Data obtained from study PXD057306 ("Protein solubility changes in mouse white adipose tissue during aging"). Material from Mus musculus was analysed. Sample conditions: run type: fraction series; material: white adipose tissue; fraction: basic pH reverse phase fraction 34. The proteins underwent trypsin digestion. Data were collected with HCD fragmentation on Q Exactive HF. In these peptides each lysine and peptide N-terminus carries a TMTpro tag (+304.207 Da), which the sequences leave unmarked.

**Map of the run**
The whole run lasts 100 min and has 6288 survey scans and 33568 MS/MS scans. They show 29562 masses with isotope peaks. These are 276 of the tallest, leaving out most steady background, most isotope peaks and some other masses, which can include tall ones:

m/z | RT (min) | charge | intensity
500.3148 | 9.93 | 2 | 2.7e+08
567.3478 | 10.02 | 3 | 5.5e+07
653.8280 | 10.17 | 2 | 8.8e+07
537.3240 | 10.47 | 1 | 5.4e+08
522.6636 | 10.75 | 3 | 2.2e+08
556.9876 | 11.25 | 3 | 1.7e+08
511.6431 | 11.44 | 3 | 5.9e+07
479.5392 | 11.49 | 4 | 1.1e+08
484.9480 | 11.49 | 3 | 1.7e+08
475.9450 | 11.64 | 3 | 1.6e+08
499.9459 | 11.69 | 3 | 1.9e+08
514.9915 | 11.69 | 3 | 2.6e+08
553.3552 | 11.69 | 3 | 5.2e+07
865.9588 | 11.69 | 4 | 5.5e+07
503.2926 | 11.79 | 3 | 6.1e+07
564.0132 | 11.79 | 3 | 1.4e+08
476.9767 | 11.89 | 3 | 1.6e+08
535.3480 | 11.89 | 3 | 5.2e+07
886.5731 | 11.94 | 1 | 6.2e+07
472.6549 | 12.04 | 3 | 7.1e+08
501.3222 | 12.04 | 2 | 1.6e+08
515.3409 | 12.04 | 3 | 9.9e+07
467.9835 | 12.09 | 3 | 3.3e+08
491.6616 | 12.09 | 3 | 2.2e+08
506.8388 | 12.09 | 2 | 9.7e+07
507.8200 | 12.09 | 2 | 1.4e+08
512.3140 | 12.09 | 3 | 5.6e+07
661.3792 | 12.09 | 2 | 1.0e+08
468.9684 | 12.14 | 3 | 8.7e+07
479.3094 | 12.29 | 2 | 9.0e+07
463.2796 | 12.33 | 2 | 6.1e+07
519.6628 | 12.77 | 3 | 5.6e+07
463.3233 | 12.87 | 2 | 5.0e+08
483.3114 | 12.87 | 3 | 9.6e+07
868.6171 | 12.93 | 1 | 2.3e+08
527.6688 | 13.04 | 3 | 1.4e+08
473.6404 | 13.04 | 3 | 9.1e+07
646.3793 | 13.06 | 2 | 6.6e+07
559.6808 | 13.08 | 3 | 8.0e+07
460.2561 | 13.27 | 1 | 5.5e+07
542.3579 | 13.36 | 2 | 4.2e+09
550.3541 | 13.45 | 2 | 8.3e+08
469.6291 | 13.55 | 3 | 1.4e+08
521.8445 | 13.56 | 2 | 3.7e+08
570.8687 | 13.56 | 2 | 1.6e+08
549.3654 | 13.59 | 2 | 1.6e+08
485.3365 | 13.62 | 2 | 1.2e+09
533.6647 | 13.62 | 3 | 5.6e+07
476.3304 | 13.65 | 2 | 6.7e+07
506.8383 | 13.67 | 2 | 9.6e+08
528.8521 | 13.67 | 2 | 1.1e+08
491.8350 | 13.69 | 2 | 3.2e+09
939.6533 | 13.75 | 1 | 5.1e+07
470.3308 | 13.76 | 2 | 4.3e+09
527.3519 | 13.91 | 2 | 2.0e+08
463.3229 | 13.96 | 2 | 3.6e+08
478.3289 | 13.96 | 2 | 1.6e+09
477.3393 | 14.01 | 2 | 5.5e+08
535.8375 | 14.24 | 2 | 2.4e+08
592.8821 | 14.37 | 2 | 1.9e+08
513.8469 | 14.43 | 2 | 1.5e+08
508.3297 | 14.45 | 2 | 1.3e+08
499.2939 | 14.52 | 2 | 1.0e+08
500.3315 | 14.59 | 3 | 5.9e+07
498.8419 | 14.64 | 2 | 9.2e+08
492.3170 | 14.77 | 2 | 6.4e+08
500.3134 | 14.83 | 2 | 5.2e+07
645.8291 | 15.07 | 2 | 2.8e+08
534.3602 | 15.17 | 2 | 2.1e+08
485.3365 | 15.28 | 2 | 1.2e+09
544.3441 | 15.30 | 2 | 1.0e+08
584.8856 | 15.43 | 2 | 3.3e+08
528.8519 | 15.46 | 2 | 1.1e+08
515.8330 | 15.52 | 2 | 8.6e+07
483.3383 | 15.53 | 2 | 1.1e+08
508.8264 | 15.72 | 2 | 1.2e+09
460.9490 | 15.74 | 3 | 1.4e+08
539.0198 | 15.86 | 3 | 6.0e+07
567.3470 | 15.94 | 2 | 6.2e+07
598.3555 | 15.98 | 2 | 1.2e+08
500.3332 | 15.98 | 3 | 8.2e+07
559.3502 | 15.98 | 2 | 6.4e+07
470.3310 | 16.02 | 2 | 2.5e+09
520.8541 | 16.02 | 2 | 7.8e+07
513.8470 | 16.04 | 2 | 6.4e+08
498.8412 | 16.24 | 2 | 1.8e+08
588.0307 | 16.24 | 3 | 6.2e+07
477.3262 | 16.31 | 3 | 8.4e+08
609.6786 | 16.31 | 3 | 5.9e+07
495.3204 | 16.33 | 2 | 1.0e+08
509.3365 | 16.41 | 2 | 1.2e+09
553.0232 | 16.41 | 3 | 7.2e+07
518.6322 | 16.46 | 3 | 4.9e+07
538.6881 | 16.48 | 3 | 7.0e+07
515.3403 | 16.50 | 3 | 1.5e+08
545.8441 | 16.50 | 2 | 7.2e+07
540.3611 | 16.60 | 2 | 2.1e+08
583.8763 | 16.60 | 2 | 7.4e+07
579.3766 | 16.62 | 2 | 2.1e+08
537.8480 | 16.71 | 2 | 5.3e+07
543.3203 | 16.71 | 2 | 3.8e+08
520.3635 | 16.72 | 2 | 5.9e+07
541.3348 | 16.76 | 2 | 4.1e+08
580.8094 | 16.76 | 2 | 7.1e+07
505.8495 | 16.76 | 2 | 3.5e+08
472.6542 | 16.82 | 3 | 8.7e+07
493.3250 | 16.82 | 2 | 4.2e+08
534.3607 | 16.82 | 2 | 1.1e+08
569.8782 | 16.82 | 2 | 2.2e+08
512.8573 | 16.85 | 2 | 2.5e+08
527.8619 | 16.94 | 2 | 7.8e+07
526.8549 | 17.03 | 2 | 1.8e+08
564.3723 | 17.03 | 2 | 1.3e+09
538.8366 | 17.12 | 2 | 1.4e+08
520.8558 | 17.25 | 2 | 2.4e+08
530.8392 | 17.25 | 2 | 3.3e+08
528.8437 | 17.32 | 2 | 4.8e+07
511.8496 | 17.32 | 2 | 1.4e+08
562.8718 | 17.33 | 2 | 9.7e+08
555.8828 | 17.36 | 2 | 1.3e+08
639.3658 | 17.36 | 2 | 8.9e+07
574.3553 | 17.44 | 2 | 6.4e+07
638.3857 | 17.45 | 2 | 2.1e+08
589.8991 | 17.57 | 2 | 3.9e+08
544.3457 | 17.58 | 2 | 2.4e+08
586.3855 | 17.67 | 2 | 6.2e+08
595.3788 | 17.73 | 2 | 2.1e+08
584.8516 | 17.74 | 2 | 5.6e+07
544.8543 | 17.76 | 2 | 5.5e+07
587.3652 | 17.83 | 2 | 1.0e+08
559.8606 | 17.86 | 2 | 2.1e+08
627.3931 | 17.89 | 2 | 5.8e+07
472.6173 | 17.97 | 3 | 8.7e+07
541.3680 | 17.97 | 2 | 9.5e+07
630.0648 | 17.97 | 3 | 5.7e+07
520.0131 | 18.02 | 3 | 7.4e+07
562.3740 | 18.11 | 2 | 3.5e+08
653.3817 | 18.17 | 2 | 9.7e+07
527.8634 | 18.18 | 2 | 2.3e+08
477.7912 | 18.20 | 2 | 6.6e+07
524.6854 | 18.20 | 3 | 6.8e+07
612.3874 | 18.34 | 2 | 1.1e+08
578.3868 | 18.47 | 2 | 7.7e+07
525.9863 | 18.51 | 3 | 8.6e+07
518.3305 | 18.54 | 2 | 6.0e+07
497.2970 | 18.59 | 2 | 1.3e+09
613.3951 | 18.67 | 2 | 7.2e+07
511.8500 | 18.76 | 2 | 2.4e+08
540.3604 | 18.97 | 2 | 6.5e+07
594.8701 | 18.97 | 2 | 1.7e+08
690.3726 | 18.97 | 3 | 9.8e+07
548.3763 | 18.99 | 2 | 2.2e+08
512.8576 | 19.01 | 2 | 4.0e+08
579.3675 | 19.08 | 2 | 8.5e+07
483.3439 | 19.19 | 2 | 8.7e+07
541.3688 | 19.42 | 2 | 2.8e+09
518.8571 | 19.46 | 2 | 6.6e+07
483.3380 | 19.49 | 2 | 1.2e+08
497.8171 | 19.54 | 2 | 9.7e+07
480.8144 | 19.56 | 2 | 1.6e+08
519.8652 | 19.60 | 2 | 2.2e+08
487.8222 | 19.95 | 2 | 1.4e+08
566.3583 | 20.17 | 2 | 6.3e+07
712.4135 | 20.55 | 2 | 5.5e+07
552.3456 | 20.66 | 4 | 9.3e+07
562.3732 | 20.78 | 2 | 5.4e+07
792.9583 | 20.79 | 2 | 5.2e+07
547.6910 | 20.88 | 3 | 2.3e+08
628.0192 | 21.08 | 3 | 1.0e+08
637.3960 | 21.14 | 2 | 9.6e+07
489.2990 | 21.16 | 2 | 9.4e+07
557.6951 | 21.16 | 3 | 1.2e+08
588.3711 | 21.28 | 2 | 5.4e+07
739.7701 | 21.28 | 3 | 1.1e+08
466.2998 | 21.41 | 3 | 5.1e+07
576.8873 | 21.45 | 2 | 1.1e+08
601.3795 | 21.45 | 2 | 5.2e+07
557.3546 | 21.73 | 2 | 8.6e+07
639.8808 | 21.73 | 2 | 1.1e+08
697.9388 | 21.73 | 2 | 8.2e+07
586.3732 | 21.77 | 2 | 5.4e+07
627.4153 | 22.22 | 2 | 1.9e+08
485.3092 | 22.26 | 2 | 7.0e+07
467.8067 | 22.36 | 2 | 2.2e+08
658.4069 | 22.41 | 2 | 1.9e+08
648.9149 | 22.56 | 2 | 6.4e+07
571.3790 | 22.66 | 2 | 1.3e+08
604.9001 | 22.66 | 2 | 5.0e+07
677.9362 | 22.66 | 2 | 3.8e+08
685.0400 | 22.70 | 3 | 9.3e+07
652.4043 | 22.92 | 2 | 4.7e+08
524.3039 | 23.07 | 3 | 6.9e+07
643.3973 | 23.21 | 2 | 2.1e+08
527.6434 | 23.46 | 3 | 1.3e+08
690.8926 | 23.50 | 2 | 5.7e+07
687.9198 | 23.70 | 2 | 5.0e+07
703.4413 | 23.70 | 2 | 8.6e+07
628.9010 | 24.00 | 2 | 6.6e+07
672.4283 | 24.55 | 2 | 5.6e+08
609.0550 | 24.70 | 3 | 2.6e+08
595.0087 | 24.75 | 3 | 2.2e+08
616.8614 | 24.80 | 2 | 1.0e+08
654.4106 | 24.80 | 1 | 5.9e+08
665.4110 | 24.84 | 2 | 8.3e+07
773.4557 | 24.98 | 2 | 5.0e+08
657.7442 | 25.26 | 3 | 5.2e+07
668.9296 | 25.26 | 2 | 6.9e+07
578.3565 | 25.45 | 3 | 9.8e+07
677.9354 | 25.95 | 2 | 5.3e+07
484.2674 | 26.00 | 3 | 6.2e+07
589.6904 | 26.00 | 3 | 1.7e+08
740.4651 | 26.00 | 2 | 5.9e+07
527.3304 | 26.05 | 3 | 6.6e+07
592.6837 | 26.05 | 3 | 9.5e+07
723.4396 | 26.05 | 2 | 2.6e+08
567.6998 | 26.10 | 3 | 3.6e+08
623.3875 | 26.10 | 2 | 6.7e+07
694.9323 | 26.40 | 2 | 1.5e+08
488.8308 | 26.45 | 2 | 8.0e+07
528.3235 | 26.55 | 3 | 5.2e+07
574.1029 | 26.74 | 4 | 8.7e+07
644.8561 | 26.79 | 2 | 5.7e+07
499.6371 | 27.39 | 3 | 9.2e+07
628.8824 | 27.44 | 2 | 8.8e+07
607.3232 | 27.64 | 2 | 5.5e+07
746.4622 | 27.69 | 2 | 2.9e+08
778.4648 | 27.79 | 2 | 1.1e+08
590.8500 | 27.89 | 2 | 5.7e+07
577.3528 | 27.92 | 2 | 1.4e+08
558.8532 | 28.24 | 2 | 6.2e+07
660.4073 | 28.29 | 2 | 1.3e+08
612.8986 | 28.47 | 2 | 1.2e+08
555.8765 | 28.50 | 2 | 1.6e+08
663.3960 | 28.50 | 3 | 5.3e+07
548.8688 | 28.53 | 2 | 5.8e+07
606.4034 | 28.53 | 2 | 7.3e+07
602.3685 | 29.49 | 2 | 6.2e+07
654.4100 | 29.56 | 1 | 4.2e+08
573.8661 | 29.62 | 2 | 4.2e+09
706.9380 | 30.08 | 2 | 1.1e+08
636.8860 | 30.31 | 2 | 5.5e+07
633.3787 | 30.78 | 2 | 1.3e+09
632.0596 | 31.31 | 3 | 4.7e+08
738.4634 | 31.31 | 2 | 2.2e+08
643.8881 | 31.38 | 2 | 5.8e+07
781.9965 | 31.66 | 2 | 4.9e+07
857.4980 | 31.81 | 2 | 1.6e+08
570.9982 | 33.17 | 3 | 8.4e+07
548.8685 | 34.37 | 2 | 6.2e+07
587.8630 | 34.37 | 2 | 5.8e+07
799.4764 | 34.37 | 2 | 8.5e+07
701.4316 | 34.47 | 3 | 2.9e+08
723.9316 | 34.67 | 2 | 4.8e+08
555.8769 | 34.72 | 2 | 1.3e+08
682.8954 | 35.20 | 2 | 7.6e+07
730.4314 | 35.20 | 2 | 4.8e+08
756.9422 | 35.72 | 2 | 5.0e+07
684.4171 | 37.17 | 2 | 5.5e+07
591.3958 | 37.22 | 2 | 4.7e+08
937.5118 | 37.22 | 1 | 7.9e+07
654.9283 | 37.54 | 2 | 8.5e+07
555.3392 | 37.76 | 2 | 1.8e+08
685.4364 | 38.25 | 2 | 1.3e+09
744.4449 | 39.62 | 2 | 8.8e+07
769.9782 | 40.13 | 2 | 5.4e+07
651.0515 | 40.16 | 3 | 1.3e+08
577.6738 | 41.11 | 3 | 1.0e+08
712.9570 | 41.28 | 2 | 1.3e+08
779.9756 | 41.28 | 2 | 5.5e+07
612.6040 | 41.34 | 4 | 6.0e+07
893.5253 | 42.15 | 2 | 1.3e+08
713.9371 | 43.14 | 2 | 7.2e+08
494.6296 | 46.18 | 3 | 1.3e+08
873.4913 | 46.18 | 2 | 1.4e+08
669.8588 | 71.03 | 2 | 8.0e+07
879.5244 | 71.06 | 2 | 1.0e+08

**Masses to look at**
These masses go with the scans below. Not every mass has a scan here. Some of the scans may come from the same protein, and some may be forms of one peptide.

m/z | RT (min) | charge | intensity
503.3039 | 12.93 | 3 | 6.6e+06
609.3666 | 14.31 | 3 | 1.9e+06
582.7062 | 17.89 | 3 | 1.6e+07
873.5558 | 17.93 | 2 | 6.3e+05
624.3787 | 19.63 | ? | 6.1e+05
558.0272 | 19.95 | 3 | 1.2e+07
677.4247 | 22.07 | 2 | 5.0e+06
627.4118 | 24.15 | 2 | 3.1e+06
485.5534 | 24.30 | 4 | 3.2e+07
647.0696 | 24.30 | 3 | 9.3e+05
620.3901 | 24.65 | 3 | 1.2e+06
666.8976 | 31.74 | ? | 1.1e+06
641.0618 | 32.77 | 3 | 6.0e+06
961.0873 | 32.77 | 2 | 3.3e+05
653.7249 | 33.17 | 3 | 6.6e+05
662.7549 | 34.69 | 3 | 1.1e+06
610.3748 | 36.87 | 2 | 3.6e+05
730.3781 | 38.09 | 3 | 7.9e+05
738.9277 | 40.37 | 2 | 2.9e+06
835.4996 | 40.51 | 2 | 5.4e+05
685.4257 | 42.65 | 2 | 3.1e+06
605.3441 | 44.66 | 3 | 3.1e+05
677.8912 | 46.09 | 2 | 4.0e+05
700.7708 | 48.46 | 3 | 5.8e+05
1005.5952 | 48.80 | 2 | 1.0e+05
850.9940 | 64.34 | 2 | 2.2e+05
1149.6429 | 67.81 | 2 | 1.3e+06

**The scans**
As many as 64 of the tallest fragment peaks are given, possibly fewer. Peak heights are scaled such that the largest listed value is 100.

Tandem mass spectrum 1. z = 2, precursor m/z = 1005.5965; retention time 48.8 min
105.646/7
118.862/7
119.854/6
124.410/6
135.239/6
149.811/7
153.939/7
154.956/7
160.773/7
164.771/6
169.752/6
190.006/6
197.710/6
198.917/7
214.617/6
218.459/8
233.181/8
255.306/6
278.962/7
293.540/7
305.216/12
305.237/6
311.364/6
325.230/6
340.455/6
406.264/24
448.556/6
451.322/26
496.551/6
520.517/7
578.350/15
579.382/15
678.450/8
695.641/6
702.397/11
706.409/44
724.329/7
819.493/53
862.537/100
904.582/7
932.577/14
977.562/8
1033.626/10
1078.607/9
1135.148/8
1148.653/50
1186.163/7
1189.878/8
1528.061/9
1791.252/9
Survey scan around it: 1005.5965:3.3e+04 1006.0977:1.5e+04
Ions assigned:
| m/z | ion |
|---|---|
| 451.322 | y1 +K |
| 579.382 | y2 +Q |
| 678.450 | y3 +V |
| 862.537 | y5 +PS |
| 977.562 | y6 +D |
| 1078.607 | y7 +T |
| 406.264 | b1 +T |
| 578.350 | b3 +TA |
| 706.409 | b4 +Q |
| 819.493 | b5 +L |
| 932.577 | b6 +L |
| 1033.626 | b7 +T |
| 1148.653 | b8 +D |
| 904.582 | a6 |
| 305.216 | intact tag |
Suggested sequence: TTAQLLTDPSVQK, probability 0.99
From: Ciliary microtubule inner protein 2A (Cimip2a, Q9D4K5)

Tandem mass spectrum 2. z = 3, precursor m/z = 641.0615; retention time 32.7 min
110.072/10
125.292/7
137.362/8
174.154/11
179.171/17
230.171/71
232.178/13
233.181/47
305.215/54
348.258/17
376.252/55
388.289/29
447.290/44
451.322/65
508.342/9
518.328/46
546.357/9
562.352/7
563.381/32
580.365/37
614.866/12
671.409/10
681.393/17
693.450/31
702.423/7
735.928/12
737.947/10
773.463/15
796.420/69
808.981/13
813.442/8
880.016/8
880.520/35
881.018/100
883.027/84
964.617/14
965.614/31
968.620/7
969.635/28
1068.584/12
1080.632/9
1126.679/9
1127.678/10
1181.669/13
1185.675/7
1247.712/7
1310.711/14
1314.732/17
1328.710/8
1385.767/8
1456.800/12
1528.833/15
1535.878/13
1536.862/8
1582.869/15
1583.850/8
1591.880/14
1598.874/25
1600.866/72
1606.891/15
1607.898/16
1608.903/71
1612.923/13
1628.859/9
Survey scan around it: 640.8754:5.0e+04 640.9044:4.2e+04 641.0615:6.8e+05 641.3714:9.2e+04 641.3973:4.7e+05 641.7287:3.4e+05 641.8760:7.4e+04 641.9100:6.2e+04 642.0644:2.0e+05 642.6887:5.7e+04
Ions assigned:
| m/z | ion |
|---|---|
| 451.322 | y1 +K |
| 580.365 | y2 +E |
| 693.450 | y3 +L |
| 563.381 | y4++ +K |
| 702.423 | y6++ +YD |
| 737.947 | y7++ +A |
| 773.463 | y8++ +A |
| 376.252 | b1 +A |
| 447.290 | b2 +A |
| 518.328 | b3 +A |
| 681.393 | b4 +Y |
| 796.420 | b5 +D |
| 614.866 | b6++ +K |
| 671.409 | b7++ +L |
| 735.928 | b8++ +E |
| 562.352 | y2-H2O |
| 348.258 | a1 |
| 305.215 | intact tag |
Suggested sequence: AAAYDKLEK, probability 0.99
From: Myosin-11 (Myh11, O08638)

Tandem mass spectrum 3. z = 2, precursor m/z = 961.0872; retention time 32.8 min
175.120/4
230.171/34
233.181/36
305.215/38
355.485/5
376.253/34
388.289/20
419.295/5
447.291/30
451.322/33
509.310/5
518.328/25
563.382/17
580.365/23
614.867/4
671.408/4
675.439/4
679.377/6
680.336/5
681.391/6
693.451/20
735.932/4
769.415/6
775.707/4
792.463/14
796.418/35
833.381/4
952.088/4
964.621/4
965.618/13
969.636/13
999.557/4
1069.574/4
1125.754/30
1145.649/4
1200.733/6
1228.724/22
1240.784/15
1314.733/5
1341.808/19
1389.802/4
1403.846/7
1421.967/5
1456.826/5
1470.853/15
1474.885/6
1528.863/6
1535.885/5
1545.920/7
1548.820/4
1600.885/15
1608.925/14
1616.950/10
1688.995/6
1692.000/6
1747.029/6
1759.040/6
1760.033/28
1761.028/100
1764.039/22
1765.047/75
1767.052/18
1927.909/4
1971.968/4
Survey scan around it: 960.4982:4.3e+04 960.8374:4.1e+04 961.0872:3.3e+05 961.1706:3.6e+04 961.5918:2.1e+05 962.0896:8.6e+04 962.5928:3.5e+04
The same neutral mass as scan 2, in a different charge state and at about the same time. The peaks in common include scan 2's b5, b6++, b7++, b8++, y1, y2, y3 and y4++.
Ions assigned:
| m/z | ion |
|---|---|
| 451.322 | y1 +K |
| 580.365 | y2 +E |
| 693.451 | y3 +L |
| 1125.754 | y4 +K |
| 563.382 | y4++ |
| 1240.784 | y5 +D |
| 1403.846 | y6 +Y |
| 1474.885 | y7 +A |
| 1545.920 | y8 +A |
| 376.253 | b1 +A |
| 447.291 | b2 +A |
| 518.328 | b3 +A |
| 681.391 | b4 +Y |
| 796.418 | b5 +D |
| 1228.724 | b6 +K |
| 614.867 | b6++ |
| 1341.808 | b7 +L |
| 671.408 | b7++ |
| 1470.853 | b8 +E |
| 735.932 | b8++ |
| 675.439 | y3-H2O |
| 419.295 | a2 |
| 1200.733 | a6 |
| 952.088 | precursor-H2O++ |
| 305.215 | intact tag |
Suggested sequence: AAAYDKLEK, probability 0.99
From: Myosin-11 (Myh11, O08638)

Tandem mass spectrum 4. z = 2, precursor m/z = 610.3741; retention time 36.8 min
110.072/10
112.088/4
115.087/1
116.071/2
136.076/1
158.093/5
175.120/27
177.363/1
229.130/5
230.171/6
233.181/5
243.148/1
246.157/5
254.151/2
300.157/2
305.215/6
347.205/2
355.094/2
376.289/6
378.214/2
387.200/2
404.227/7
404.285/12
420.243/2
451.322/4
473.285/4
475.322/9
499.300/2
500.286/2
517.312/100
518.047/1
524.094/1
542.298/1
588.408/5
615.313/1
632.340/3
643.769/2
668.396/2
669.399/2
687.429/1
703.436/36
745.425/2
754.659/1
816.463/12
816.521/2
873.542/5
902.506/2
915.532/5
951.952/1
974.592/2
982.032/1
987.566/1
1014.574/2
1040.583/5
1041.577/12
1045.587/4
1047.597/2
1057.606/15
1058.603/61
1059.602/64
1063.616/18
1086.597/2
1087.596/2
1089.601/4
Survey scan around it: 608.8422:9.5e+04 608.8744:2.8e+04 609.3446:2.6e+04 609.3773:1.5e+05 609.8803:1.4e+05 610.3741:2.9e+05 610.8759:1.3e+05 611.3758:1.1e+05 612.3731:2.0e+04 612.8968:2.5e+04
Ions assigned:
| m/z | ion |
|---|---|
| 175.120 | y1 +R |
| 246.157 | y2 +A |
| 347.205 | y3 +T |
| 404.227 | y4 +G |
| 517.312 | y5 +L |
| 632.340 | y6 +D |
| 745.425 | y7 +L |
| 816.463 | y8 +A |
| 404.285 | b1 +V |
| 475.322 | b2 +A |
| 588.408 | b3 +L |
| 703.436 | b4 +D |
| 816.521 | b5 +L |
| 873.542 | b6 +G |
| 974.592 | b7 +T |
| 158.093 | y1-NH3 |
| 229.130 | y2-NH3 |
| 387.200 | y4-NH3 |
| 499.300 | y5-H2O |
| 500.286 | y5-NH3 |
| 615.313 | y6-NH3 |
| 376.289 | a1 |
| 300.157 | int(ALD) |
| 112.088 | R-NH3 immonium |
| 305.215 | intact tag |
Suggested sequence: VALDLGTAR, probability 0.99
From: Collagen alpha-1(XXVIII) chain (Col28a1, Q2UY11)

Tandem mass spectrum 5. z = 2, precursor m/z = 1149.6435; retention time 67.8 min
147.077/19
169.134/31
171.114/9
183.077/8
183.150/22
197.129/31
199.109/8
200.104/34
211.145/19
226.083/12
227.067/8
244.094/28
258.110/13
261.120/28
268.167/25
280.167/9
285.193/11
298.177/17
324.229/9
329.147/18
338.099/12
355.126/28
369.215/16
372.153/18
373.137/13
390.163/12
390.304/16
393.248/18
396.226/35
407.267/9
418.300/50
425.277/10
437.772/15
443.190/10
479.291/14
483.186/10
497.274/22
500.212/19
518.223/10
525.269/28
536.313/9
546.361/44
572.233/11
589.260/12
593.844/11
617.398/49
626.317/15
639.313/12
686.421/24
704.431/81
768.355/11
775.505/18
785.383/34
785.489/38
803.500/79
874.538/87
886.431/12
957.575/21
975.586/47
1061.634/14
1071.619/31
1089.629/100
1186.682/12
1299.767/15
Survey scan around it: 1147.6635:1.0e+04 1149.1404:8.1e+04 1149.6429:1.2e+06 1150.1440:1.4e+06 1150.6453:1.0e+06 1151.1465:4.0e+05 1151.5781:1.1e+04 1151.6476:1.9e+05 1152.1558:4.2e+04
Ions assigned:
| m/z | ion |
|---|---|
| 147.077 | y1 +Q |
| 261.120 | y2 +N |
| 390.163 | y3 +E |
| 518.223 | y4 +Q |
| 589.260 | y5 +A |
| 785.383 | y7 +PV |
| 886.431 | y8 +T |
| 418.300 | b1 +I |
| 546.361 | b2 +Q |
| 617.398 | b3 +A |
| 704.431 | b4 +S |
| 803.500 | b5 +V |
| 874.538 | b6 +A |
| 975.586 | b7 +T |
| 1089.629 | b8 +N |
| 1186.682 | b9 +P |
| 1299.767 | b10 +I |
| 244.094 | y2-NH3 |
| 372.153 | y3-H2O |
| 373.137 | y3-NH3 |
| 500.212 | y4-H2O |
| 572.233 | y5-NH3 |
| 768.355 | y7-NH3 |
| 686.421 | b4-H2O |
| 785.489 | b5-H2O |
| 957.575 | b7-H2O |
| 1071.619 | b8-H2O |
| 390.304 | a1 |
| 775.505 | a5 |
| 1061.634 | a8 |
| 169.134 | int(PV-CO) |
| 171.114 | int(VA) |
| 183.150 | int(PI-CO) |
| 197.129 | int(PV) |
| 199.109 | int(TP) |
| 200.104 | int(QA) |
| 211.145 | int(PI) |
| 258.110 | int(QE) |
| 268.167 | int(PVA) |
| 280.167 | int(TPV-H2O) |
| 298.177 | int(TPV) |
| 324.229 | int(PII) |
| 329.147 | int(AQE) |
| 369.215 | int(TPVA) |
| 396.226 | int(PVAQ) |
| 425.277 | int(PIIT) |
| 443.190 | int(AQEN) |
| 525.269 | int(PVAQE) |
| 639.313 | int(PVAQEN) |
Suggested sequence: IQASVATNPIITPVAQENQ, probability 0.99
From: Apolipoprotein E (Apoe, P08226)

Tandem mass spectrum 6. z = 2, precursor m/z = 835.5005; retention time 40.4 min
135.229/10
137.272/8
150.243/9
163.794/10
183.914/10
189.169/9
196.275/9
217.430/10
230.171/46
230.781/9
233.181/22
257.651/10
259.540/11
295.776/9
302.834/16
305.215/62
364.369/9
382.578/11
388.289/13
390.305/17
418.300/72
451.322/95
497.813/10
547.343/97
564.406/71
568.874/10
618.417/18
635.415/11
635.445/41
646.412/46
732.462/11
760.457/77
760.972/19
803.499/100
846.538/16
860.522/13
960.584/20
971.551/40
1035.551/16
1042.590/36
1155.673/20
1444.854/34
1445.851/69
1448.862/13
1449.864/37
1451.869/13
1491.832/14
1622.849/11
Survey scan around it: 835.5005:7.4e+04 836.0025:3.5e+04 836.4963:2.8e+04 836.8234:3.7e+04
Ions assigned:
| m/z | ion |
|---|---|
| 451.322 | y1 +K |
| 564.406 | y2 +L |
| 635.445 | y3 +A |
| 418.300 | b1 +L |
| 547.343 | b2 +E |
| 646.412 | b3 +V |
| 760.457 | b4 +N |
| 1035.551 | b6 +M[+15.9949]Q |
| 846.538 | y5-CH4SO |
| 960.584 | y6-CH4SO |
| 971.551 | b6-CH4SO |
| 1042.590 | b7-CH4SO |
| 1155.673 | b8-CH4SO |
| 390.305 | a1 |
| 618.417 | a3 |
| 732.462 | a4 |
| 803.499 | precursor-CH4SO++ |
| 305.215 | intact tag |
Suggested sequence: LEVNM[+15.9949]QALK, probability 0.90
From: Myosin-11 (Myh11, O08638)

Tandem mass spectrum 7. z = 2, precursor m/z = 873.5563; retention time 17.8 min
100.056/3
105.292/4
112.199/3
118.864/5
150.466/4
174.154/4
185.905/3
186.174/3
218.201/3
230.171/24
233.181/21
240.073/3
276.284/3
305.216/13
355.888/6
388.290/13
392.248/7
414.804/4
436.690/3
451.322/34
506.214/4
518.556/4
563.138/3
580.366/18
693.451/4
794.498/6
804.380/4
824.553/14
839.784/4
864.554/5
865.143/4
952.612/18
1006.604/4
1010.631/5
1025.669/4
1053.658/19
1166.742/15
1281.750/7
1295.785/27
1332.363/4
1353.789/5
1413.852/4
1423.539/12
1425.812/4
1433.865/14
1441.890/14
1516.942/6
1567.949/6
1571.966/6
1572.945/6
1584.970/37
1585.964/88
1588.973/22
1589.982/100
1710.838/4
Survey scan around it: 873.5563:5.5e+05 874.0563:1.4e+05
Ions assigned:
| m/z | ion |
|---|---|
| 451.322 | y1 +K |
| 580.366 | y2 +E |
| 693.451 | y3 +L |
| 794.498 | y4 +T |
| 392.248 | b1 +S |
| 824.553 | b2 +K |
| 952.612 | b3 +Q |
| 1053.658 | b4 +T |
| 1166.742 | b5 +L |
| 1295.785 | b6 +E |
| 1025.669 | a4 |
| 864.554 | precursor-H2O++ |
| 305.216 | intact tag |
Suggested sequence: SKQTLEK, probability 0.98
From: Myosin-11 (Myh11, O08638)

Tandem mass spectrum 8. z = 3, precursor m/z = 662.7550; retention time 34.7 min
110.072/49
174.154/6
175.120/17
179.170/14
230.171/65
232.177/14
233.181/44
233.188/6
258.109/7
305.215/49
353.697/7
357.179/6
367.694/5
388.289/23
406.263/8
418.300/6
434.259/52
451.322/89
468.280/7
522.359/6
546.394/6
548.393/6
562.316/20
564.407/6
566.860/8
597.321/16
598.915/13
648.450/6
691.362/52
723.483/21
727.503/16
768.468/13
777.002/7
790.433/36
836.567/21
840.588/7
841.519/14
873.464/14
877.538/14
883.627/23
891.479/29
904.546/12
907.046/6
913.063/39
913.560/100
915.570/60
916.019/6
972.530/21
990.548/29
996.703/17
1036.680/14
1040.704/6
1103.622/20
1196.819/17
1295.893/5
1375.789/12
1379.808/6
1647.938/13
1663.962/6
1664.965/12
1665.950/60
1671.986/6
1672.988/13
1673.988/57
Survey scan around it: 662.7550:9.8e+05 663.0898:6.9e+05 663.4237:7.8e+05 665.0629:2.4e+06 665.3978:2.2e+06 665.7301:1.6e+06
Ions assigned:
| m/z | ion |
|---|---|
| 451.322 | y1 +K |
| 883.627 | y2 +K |
| 996.703 | y3 +L |
| 548.393 | y4++ +V |
| 1196.819 | y5 +T |
| 598.915 | y5++ |
| 1295.893 | y6 +V |
| 648.450 | y6++ |
| 777.002 | y8++ +QE |
| 434.259 | b1 +E |
| 562.316 | b2 +Q |
| 691.362 | b3 +E |
| 790.433 | b4 +V |
| 891.479 | b5 +T |
| 990.548 | b6 +V |
| 1103.622 | b7 +L |
| 768.468 | b8++ +K |
| 873.464 | b5-H2O |
| 972.530 | b6-H2O |
| 406.263 | a1 |
| 357.179 | int(QEV) |
| 305.215 | intact tag |
Suggested sequence: EQEVTVLKK, probability 0.99
From: Myosin-11 (Myh11, O08638)

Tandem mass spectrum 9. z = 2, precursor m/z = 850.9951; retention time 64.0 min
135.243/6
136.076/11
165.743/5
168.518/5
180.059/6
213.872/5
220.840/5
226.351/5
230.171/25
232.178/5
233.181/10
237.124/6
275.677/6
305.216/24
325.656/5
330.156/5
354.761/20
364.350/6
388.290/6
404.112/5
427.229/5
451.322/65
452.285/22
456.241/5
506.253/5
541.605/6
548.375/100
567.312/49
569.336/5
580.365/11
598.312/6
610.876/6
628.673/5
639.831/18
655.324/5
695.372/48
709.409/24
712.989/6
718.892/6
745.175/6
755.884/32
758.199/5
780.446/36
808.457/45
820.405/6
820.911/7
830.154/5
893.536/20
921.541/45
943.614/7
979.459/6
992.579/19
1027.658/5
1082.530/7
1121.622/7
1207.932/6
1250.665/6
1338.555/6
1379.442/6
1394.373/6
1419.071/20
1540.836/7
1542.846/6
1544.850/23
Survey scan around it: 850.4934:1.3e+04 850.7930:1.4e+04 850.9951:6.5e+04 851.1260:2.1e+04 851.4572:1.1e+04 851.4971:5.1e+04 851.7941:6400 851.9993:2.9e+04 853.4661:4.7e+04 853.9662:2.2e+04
Ions assigned:
| m/z | ion |
|---|---|
| 451.322 | y1 +K |
| 580.365 | y2 +E |
| 709.409 | y3 +E |
| 780.446 | y4 +A |
| 893.536 | y5 +L |
| 452.285 | b1 +F |
| 567.312 | b2 +D |
| 695.372 | b3 +Q |
| 808.457 | b4 +L |
| 921.541 | b5 +L |
| 992.579 | b6 +A |
| 1121.622 | b7 +E |
| 1250.665 | b8 +E |
| 305.216 | intact tag |
Suggested sequence: FDQLLAEEK, probability 0.99
From: Myosin-11 (Myh11, O08638) (or a close relative)

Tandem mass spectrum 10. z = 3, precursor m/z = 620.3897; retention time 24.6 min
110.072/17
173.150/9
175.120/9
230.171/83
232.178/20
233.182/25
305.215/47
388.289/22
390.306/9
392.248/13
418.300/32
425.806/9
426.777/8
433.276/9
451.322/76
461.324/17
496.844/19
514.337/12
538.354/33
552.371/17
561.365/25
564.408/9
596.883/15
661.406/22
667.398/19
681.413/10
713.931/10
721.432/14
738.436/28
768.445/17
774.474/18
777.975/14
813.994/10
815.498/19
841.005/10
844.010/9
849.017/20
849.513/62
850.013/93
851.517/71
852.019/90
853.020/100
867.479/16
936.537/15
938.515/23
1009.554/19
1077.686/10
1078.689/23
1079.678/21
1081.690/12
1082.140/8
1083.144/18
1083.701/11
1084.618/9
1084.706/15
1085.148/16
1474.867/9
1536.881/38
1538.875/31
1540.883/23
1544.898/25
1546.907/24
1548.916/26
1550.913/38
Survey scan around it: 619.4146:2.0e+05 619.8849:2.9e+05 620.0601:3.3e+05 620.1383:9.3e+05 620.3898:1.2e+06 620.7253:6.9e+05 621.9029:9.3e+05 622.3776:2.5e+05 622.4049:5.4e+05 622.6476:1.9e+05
Ions assigned:
| m/z | ion |
|---|---|
| 451.322 | y1 +K |
| 538.354 | y2 +S |
| 667.398 | y3 +E |
| 738.436 | y4 +A |
| 867.479 | y5 +E |
| 938.515 | y6 +A |
| 1009.554 | y7 +A |
| 721.432 | y8++ +K |
| 418.300 | b1 +L |
| 425.806 | b2++ +K |
| 461.324 | b3++ +A |
| 496.844 | b4++ +A |
| 561.365 | b5++ +E |
| 596.883 | b6++ +A |
| 661.406 | b7++ +E |
| 390.306 | a1 |
| 305.215 | intact tag |
Suggested sequence: LKAAEAESK, probability 0.99
From: Metastasis-associated protein MTA1 (Mta1, Q8K4B0) (or a close relative)

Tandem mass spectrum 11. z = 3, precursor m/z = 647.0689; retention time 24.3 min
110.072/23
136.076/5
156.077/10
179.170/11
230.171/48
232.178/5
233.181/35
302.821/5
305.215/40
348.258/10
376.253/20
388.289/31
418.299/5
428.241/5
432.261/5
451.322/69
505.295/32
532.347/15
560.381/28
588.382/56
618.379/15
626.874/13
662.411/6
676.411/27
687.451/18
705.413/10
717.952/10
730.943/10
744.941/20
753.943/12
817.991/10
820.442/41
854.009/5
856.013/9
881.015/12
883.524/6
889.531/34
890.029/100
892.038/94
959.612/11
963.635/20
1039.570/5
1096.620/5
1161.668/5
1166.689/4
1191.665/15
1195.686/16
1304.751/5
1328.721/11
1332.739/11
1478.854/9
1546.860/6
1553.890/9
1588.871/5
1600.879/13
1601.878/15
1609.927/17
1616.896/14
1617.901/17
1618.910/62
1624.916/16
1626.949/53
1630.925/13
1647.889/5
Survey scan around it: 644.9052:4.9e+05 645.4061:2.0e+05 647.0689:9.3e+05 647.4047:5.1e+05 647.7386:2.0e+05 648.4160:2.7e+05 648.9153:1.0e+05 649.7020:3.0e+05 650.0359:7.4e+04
Ions assigned:
| m/z | ion |
|---|---|
| 451.322 | y1 +K |
| 588.382 | y2 +H |
| 687.451 | y3 +V |
| 560.381 | y4++ +K |
| 717.952 | y7++ +LSD |
| 376.253 | b1 +A |
| 505.295 | b2 +E |
| 618.379 | b3 +L |
| 705.413 | b4 +S |
| 820.442 | b5 +D |
| 626.874 | b6++ +K |
| 676.411 | b7++ +V |
| 744.941 | b8++ +H |
| 348.258 | a1 |
| 110.072 | H immonium |
| 305.215 | intact tag |
Suggested sequence: AELSDKVHK, probability 0.99
From: Myosin-11 (Myh11, O08638)

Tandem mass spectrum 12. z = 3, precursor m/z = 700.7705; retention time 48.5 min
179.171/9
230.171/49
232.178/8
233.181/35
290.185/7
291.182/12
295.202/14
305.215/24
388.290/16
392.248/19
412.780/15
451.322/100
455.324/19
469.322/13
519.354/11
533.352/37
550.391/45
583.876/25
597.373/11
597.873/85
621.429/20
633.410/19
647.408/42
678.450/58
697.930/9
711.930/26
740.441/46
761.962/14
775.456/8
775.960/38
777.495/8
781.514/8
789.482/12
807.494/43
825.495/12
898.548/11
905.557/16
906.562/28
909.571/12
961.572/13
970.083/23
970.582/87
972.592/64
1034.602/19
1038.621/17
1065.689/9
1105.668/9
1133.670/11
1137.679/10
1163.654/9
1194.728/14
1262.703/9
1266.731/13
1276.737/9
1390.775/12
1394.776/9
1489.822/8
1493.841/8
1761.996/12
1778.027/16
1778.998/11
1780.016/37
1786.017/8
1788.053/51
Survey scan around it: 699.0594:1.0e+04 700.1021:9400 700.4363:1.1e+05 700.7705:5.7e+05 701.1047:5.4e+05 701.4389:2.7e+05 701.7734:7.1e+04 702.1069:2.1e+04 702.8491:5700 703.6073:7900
Ions assigned:
| m/z | ion |
|---|---|
| 451.322 | y1 +K |
| 550.391 | y2 +V |
| 621.429 | y3 +A |
| 678.450 | y4 +G |
| 807.494 | y5 +E |
| 906.562 | y6 +V |
| 392.248 | b1 +S |
| 412.780 | b2++ +K |
| 469.322 | b3++ +L |
| 1065.689 | b4 +Q |
| 533.352 | b4++ |
| 597.873 | b5++ +E |
| 647.408 | b6++ +V |
| 711.930 | b7++ +E |
| 740.441 | b8++ +G |
| 775.960 | b9++ +A |
| 825.495 | b10++ +V |
| 789.482 | y5-H2O |
| 305.215 | intact tag |
Suggested sequence: SKLQEVEGAVK, probability 0.99
From: Myosin-11 (Myh11, O08638)

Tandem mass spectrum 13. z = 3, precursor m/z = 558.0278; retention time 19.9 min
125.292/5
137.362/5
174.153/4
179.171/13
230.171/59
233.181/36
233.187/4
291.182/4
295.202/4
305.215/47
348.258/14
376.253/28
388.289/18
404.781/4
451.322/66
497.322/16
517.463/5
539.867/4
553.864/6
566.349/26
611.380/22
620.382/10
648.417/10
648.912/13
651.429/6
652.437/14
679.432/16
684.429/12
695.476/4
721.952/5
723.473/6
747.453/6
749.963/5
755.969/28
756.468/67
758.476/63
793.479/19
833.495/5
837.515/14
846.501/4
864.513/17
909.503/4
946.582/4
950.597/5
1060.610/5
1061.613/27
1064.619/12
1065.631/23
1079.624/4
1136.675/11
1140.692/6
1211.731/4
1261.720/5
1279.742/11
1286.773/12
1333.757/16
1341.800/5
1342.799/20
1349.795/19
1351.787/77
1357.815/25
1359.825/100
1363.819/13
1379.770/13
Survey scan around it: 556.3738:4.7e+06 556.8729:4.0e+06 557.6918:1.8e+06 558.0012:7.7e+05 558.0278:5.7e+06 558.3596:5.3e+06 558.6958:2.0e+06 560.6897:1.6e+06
Ions assigned:
| m/z | ion |
|---|---|
| 451.322 | y1 +K |
| 566.349 | y2 +D |
| 679.432 | y3 +L |
| 793.479 | y4 +N |
| 864.513 | y5 +A |
| 648.912 | y6++ +K |
| 376.253 | b1 +A |
| 404.781 | b2++ +K |
| 497.322 | b4++ +AN |
| 553.864 | b5++ +L |
| 611.380 | b6++ +D |
| 846.501 | y5-H2O |
| 348.258 | a1 |
| 305.215 | intact tag |
Suggested sequence: AKANLDK, probability 0.99
From: Myosin-11 (Myh11, O08638)

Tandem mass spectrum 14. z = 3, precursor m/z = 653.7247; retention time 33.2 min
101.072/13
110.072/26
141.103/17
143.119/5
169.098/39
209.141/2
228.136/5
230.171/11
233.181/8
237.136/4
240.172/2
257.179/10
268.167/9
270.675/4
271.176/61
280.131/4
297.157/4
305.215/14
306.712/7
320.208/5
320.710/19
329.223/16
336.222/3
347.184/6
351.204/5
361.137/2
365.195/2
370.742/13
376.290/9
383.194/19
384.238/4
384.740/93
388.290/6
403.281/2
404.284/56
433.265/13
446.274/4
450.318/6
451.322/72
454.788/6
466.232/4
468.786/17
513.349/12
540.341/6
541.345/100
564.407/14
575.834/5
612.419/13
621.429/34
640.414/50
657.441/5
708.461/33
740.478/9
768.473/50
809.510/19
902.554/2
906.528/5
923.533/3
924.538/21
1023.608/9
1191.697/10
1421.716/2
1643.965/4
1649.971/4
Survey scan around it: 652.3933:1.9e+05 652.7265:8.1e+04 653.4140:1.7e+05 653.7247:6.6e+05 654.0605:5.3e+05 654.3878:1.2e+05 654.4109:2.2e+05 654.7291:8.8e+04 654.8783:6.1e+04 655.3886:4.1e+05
Ions assigned:
| m/z | ion |
|---|---|
| 451.322 | y1 +K |
| 564.407 | y2 +I |
| 621.429 | y3 +G |
| 708.461 | y4 +S |
| 809.510 | y5 +T |
| 924.538 | y6 +D |
| 1023.608 | y7 +V |
| 1191.697 | y9 +PA |
| 404.284 | b1 +V |
| 541.345 | b2 +H |
| 271.176 | b2++ |
| 640.414 | b3 +V |
| 320.710 | b3++ |
| 768.473 | b4 +Q |
| 384.740 | b4++ |
| 433.265 | b5++ +P |
| 468.786 | b6++ +A |
| 575.834 | b8++ +VD |
| 906.528 | y6-H2O |
| 376.290 | a1 |
| 513.349 | a2 |
| 612.419 | a3 |
| 740.478 | a4 |
| 141.103 | int(PA-CO) |
| 169.098 | int(PA) |
| 209.141 | int(HV-CO) |
| 228.136 | int(VQ) |
| 237.136 | int(HV) |
| 268.167 | int(PAV) |
| 297.157 | int(QPA) |
| 361.137 | int(DTSG) |
| 365.195 | int(HVQ) |
| 383.194 | int(PAVD) |
| 101.072 | Q immonium |
| 110.072 | H immonium |
| 305.215 | intact tag |
Suggested sequence: VHVQPAVDTSGIK, probability 0.99
From: Filamin-C (Flnc, Q8VHX6)

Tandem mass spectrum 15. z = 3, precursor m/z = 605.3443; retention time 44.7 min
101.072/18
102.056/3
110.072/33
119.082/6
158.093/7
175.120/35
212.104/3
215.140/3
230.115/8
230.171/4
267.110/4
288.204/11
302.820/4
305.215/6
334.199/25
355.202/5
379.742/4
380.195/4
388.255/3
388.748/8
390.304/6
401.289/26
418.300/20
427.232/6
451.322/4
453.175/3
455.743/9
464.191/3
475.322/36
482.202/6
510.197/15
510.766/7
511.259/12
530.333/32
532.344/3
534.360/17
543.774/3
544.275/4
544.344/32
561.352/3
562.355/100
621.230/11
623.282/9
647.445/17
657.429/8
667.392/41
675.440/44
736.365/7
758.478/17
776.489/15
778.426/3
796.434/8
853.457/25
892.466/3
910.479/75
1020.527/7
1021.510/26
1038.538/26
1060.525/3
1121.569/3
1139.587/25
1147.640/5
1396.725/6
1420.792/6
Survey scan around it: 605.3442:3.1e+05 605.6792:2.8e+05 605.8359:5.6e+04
Ions assigned:
| m/z | ion |
|---|---|
| 175.120 | y1 +R |
| 288.204 | y2 +L |
| 401.289 | y3 +I |
| 530.333 | y4 +E |
| 667.392 | y5 +H |
| 334.199 | y5++ |
| 796.434 | y6 +E |
| 853.457 | y7 +G |
| 427.232 | y7++ |
| 910.479 | y8 +G |
| 455.743 | y8++ |
| 1038.538 | y9 +Q |
| 1139.587 | y10 +T |
| 1396.725 | y13 +GSL |
| 418.300 | b1 +L |
| 475.322 | b2 +G |
| 562.355 | b3 +S |
| 675.440 | b4 +L |
| 776.489 | b5 +T |
| 1147.640 | b9 |
| 158.093 | y1-NH3 |
| 778.426 | y6-H2O |
| 892.466 | y8-H2O |
| 1020.527 | y9-H2O |
| 1021.510 | y9-NH3 |
| 510.766 | y9-H2O++ |
| 511.259 | y9-NH3++ |
| 1121.569 | y10-H2O |
| 544.344 | b3-H2O |
| 657.429 | b4-H2O |
| 758.478 | b5-H2O |
| 390.304 | a1 |
| 534.360 | a3 |
| 647.445 | a4 |
| 212.104 | int(TQ-H2O) |
| 215.140 | int(LT) |
| 230.115 | int(TQ) |
| 267.110 | int(EH) |
| 380.195 | int(HEI) |
| 453.175 | int(GEHE) |
| 101.072 | Q immonium |
| 102.056 | E immonium |
| 110.072 | H immonium |
| 305.215 | intact tag |
Suggested sequence: LGSLTQGGEHEILR, probability 0.99
From: Protein kinase C eta type (Prkch, P23298)

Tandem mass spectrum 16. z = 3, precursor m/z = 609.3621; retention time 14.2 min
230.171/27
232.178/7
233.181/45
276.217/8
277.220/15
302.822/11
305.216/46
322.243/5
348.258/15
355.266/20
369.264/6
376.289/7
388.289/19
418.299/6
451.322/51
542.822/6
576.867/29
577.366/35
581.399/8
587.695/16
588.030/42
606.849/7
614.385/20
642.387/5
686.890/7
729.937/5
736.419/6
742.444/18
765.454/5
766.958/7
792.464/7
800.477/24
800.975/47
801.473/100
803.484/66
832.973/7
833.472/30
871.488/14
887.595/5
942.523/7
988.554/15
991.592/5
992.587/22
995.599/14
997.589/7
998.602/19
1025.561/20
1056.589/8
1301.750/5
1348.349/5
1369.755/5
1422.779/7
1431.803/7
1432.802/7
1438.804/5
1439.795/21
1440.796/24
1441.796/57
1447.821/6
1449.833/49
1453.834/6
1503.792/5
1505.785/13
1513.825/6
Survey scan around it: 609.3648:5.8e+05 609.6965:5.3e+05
Ions assigned:
| m/z | ion |
|---|---|
| 451.322 | y1 +K |
| 614.385 | y2 +Y |
| 742.444 | y3 +Q |
| 871.488 | y4 +E |
| 942.523 | y5 +A |
| 369.264 | b1++ +K |
| 542.822 | b4++ +M[+15.9949]AE |
| 606.849 | b5++ +Q |
| 1025.561 | y6-CH4SO |
| 588.030 | precursor-CH4SO+++ |
| 305.216 | intact tag |
Suggested sequence: KM[+15.9949]AEQYK, probability 0.90
From: Myosin-11 (Myh11, O08638)

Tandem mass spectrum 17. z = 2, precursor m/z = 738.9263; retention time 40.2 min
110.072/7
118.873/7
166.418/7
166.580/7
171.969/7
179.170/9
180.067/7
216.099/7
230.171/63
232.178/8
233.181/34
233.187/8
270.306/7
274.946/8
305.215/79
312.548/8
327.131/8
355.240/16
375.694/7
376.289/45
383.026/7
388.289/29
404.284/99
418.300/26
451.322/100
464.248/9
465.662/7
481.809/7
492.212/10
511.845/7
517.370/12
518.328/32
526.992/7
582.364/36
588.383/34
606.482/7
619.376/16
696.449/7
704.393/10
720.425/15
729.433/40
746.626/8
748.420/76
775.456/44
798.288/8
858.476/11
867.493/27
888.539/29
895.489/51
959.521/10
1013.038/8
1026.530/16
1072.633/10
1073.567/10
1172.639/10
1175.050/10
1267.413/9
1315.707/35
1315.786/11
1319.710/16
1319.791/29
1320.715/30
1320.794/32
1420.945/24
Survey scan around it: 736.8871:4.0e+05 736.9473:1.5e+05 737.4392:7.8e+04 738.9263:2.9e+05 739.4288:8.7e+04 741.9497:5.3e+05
Ions assigned:
| m/z | ion |
|---|---|
| 451.322 | y1 +K |
| 582.364 | y2 +M |
| 729.433 | y3 +F |
| 858.476 | y4 +E |
| 959.521 | y5 +T |
| 1073.567 | y6 +N |
| 404.284 | b1 +V |
| 518.328 | b2 +N |
| 619.376 | b3 +T |
| 748.420 | b4 +E |
| 895.489 | b5 +F |
| 1026.530 | b6 +M |
| 376.289 | a1 |
| 720.425 | a4 |
| 867.493 | a5 |
| 492.212 | int(NTEF) |
| 305.215 | intact tag |
Suggested sequence: VNTEFMK, probability 0.99
From: Tripeptidyl-peptidase 1 (Tpp1, O89023)

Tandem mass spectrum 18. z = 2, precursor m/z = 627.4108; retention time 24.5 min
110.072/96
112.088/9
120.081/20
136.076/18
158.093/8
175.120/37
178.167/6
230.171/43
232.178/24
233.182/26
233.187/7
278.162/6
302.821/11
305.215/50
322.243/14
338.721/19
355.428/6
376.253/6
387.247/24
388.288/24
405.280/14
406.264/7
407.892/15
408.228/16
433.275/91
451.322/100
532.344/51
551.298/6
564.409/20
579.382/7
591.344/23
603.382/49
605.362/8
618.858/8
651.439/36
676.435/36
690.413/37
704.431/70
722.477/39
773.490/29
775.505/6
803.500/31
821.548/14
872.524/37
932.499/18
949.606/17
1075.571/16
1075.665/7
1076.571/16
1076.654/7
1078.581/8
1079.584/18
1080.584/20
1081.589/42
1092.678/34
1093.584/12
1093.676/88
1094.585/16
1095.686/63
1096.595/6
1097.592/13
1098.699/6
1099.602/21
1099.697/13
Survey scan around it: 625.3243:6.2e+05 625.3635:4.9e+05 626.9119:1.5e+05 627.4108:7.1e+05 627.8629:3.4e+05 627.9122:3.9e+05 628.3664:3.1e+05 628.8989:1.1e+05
Ions assigned:
| m/z | ion |
|---|---|
| 451.322 | y1 +K |
| 564.409 | y2 +L |
| 651.439 | y3 +S |
| 722.477 | y4 +A |
| 821.548 | y5 +V |
| 376.253 | b1 +A |
| 433.275 | b2 +G |
| 532.344 | b3 +V |
| 603.382 | b4 +A |
| 690.413 | b5 +S |
| 803.500 | b6 +L |
| 405.280 | a2 |
| 775.505 | a6 |
| 305.215 | intact tag |
Suggested sequence: AGVASLK, probability 0.98
From: Disintegrin and metalloproteinase domain-containing protein 22 (Adam22, Q9R1V6)

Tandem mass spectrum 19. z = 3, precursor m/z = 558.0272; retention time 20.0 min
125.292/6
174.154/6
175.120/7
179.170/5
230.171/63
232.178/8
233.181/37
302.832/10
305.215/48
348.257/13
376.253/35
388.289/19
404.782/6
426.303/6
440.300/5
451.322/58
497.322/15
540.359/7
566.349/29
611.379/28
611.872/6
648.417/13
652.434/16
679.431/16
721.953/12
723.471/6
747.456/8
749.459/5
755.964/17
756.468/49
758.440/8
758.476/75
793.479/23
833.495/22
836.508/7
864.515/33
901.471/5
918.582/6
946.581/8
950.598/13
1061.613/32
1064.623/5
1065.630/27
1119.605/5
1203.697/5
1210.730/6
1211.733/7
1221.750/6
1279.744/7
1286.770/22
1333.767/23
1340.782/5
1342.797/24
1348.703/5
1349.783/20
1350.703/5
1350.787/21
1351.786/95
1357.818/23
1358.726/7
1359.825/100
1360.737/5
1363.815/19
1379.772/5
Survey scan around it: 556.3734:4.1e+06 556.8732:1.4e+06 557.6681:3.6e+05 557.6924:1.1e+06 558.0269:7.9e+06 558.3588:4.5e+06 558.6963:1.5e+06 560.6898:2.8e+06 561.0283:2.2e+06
Same precursor as scan 13 and at about the same time. The peaks in common include that scan's b2++, b4++, b6++, y1, y2, y3, y4 and y5.
Ions assigned:
| m/z | ion |
|---|---|
| 451.322 | y1 +K |
| 566.349 | y2 +D |
| 679.431 | y3 +L |
| 793.479 | y4 +N |
| 864.515 | y5 +A |
| 376.253 | b1 +A |
| 404.782 | b2++ +K |
| 440.300 | b3++ +A |
| 497.322 | b4++ +N |
| 1221.750 | b6 +LD |
| 611.379 | b6++ |
| 348.257 | a1 |
| 305.215 | intact tag |
Suggested sequence: AKANLDK, probability 0.99
From: Myosin-11 (Myh11, O08638)

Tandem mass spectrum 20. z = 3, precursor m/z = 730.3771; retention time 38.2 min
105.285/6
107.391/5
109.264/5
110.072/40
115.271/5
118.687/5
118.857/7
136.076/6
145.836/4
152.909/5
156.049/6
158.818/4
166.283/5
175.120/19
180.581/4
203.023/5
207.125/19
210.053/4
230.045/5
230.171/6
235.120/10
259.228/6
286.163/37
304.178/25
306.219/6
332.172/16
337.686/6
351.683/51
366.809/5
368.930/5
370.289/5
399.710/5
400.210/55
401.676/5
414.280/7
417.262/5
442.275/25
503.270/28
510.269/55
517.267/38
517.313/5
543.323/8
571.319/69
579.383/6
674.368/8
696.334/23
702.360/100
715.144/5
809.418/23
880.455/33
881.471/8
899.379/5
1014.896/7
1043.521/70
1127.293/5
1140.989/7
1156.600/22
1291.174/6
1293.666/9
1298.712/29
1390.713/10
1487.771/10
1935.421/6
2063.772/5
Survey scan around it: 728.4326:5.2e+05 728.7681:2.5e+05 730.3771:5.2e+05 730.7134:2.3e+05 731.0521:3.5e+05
Ions assigned:
| m/z | ion |
|---|---|
| 175.120 | y1 +R |
| 510.269 | y4 +TAY |
| 696.334 | y6 +AD |
| 809.418 | y7 +I |
| 880.455 | y8 +A |
| 1043.521 | y9 +Y |
| 1156.600 | y10 +I |
| 1293.666 | y11 +H |
| 1390.713 | y12 +P |
| 1487.771 | y13 +P |
| 442.275 | b1 +H |
| 571.319 | b2 +E |
| 286.163 | b2++ |
| 702.360 | b3 +M |
| 351.683 | b3++ |
| 400.210 | b4++ +P |
| 517.267 | b6++ +PH |
| 414.280 | a1 |
| 543.323 | a2 |
| 674.368 | a3 |
| 207.125 | int(PH-CO) |
| 235.120 | int(PH) |
| 332.172 | int(PPH) |
| 110.072 | H immonium |
| 136.076 | Y immonium |
Suggested sequence: HEMPPHIYAIADTAYR, probability 0.99
From: Myosin-11 (Myh11, O08638)

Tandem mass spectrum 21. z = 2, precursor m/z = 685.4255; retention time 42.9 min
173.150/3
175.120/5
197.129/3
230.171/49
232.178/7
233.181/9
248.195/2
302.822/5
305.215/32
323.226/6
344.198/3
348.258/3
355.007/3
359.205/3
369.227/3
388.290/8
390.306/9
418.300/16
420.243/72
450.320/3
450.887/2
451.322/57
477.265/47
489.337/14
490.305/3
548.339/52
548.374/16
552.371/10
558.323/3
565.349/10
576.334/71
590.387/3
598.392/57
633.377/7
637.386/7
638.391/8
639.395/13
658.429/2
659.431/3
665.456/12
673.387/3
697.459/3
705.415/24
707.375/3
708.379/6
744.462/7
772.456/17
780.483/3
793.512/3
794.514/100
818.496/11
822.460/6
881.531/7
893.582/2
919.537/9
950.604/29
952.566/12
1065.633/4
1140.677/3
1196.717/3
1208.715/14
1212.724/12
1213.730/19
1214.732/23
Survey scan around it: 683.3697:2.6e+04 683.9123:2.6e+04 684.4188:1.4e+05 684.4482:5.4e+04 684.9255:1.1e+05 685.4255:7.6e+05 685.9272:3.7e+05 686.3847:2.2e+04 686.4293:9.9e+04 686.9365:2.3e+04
Ions assigned:
| m/z | ion |
|---|---|
| 451.322 | y1 +K |
| 598.392 | y2 +F |
| 697.459 | y3 +V |
| 794.514 | y4 +P |
| 893.582 | y5 +V |
| 950.604 | y6 +G |
| 420.243 | b1 +D |
| 477.265 | b2 +G |
| 576.334 | b3 +V |
| 673.387 | b4 +P |
| 772.456 | b5 +V |
| 558.323 | b3-H2O |
| 548.339 | a3 |
| 744.462 | a5 |
| 197.129 | int(VP) |
| 344.198 | int(PVF) |
| 305.215 | intact tag |
Suggested sequence: DGVPVFK, probability 0.99
From: Cytosolic 10-formyltetrahydrofolate dehydrogenase (Aldh1l1, Q8R0Y6)
Probably co-isolated: LATDLTK (2+, m/z 685.43): b2 489.337, y2 552.371, b3 590.387, y3 665.456, b4 705.415, y4 780.483, b5 818.496, y5 881.531, y6 952.566

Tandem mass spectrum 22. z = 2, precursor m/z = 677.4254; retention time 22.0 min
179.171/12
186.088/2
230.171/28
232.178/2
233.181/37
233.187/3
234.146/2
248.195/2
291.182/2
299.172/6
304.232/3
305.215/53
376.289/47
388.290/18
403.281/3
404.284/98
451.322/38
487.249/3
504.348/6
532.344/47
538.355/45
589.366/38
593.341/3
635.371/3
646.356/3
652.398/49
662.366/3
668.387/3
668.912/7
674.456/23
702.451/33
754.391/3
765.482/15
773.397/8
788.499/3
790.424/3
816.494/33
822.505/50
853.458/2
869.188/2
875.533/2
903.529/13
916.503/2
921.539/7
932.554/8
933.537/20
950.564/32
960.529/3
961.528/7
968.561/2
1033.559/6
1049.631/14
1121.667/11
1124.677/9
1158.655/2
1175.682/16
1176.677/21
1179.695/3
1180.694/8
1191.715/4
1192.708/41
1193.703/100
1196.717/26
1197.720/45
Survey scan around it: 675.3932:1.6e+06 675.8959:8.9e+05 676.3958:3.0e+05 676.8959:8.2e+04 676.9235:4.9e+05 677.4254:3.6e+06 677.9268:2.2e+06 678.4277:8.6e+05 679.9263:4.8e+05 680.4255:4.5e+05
Ions assigned:
| m/z | ion |
|---|---|
| 451.322 | y1 +K |
| 538.355 | y2 +S |
| 652.398 | y3 +N |
| 765.482 | y4 +L |
| 822.505 | y5 +G |
| 950.564 | y6 +Q |
| 404.284 | b1 +V |
| 532.344 | b2 +Q |
| 589.366 | b3 +G |
| 702.451 | b4 +L |
| 816.494 | b5 +N |
| 903.529 | b6 +S |
| 635.371 | y3-NH3 |
| 932.554 | y6-H2O |
| 933.537 | y6-NH3 |
| 376.289 | a1 |
| 504.348 | a2 |
| 674.456 | a4 |
| 788.499 | a5 |
| 875.533 | a6 |
| 668.912 | precursor-NH3++ |
| 186.088 | int(QG) |
| 299.172 | int(QGL) |
| 305.215 | intact tag |
Suggested sequence: VQGLNSK, probability 0.99
From: Filamin-C (Flnc, Q8VHX6)

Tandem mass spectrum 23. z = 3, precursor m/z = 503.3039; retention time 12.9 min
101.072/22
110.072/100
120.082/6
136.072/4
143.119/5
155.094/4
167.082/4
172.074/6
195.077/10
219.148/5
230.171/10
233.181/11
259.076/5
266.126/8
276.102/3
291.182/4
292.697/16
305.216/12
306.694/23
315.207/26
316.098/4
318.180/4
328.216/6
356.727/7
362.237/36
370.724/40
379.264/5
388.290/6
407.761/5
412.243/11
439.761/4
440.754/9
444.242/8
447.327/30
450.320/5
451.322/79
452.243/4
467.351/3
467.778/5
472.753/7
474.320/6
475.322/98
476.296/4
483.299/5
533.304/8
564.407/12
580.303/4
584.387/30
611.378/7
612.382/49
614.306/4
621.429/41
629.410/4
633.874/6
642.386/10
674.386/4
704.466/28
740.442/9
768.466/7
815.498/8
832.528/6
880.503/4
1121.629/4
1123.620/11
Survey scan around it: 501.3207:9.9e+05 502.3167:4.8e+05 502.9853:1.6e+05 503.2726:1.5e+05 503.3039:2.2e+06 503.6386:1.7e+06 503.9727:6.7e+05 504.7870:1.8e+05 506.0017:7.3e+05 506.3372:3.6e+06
Ions assigned:
| m/z | ion |
|---|---|
| 451.322 | y1 +K |
| 564.407 | y2 +I |
| 621.429 | y3 +G |
| 768.466 | y4 +M[+15.9949] |
| 362.237 | b1 +G |
| 475.322 | b2 +L |
| 612.382 | b3 +H |
| 306.694 | b3++ |
| 740.442 | b4 +Q |
| 370.724 | b4++ |
| 444.242 | b5++ +M[+15.9949] |
| 472.753 | b6++ +G |
| 704.466 | y4-CH4SO |
| 832.528 | y5-CH4SO |
| 880.503 | b6-CH4SO |
| 447.327 | a2 |
| 584.387 | a3 |
| 266.126 | int(HQ) |
| 276.102 | int(QM[+15.9949]) |
| 101.072 | Q immonium |
| 110.072 | H immonium |
| 305.216 | intact tag |
Suggested sequence: GLHQM[+15.9949]GIK, probability 0.99
From: Filamin-C (Flnc, Q8VHX6)

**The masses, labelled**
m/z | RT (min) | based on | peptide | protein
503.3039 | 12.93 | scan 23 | GLHQM[+15.9949]GIK | Flnc
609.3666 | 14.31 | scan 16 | KM[+15.9949]AEQYK | Myh11
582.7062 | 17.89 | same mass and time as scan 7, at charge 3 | SKQTLEK | Myh11
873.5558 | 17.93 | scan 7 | SKQTLEK | Myh11
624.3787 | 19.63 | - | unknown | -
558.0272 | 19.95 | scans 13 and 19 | AKANLDK | Myh11
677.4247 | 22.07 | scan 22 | VQGLNSK | Flnc
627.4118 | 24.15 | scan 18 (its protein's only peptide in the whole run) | AGVASLK | Adam22 (rests on one peptide)
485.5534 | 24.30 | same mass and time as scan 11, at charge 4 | AELSDKVHK | Myh11
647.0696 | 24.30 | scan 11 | AELSDKVHK | Myh11
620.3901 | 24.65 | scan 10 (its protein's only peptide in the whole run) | LKAAEAESK | Mta1 (or a close relative) (rests on one peptide)
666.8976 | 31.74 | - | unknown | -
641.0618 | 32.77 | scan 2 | AAAYDKLEK | Myh11
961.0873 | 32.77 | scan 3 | AAAYDKLEK | Myh11
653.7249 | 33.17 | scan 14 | VHVQPAVDTSGIK | Flnc
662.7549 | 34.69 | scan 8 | EQEVTVLKK | Myh11
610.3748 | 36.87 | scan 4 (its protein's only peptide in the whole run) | VALDLGTAR | Col28a1 (rests on one peptide)
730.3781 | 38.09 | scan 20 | HEMPPHIYAIADTAYR | Myh11
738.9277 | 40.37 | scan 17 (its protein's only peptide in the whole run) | VNTEFMK | Tpp1 (rests on one peptide)
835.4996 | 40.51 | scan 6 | LEVNM[+15.9949]QALK | Myh11
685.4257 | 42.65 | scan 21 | DGVPVFK | Aldh1l1
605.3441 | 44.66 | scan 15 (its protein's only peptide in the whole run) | LGSLTQGGEHEILR | Prkch (rests on one peptide)
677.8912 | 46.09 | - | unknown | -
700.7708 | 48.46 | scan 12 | SKLQEVEGAVK | Myh11
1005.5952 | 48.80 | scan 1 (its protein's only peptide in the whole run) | TTAQLLTDPSVQK | Cimip2a (rests on one peptide)
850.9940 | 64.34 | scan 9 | FDQLLAEEK | Myh11 (or a close relative)
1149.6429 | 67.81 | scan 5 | IQASVATNPIITPVAQENQ | Apoe

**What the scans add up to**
- Scans 2, 3, 6, 7, 8, 9, 11, 12, 13, 16, 19 and 20: 10 peptides of Myosin-11 (Myh11, O08638). These scans cover residues 148-163, 1173-1181, 1218-1231, 1276-1284, 1412-1420, 1453-1461, 1565-1573, 1799-1809 and 1863-1869 of its 1972 residues. 1 of the peptides could also come from a close relative.
- Scans 14, 22 and 23: 3 peptides of Filamin-C (Flnc, Q8VHX6). These scans cover residues 972-978, 1243-1255 and 1833-1840 of its 2726 residues.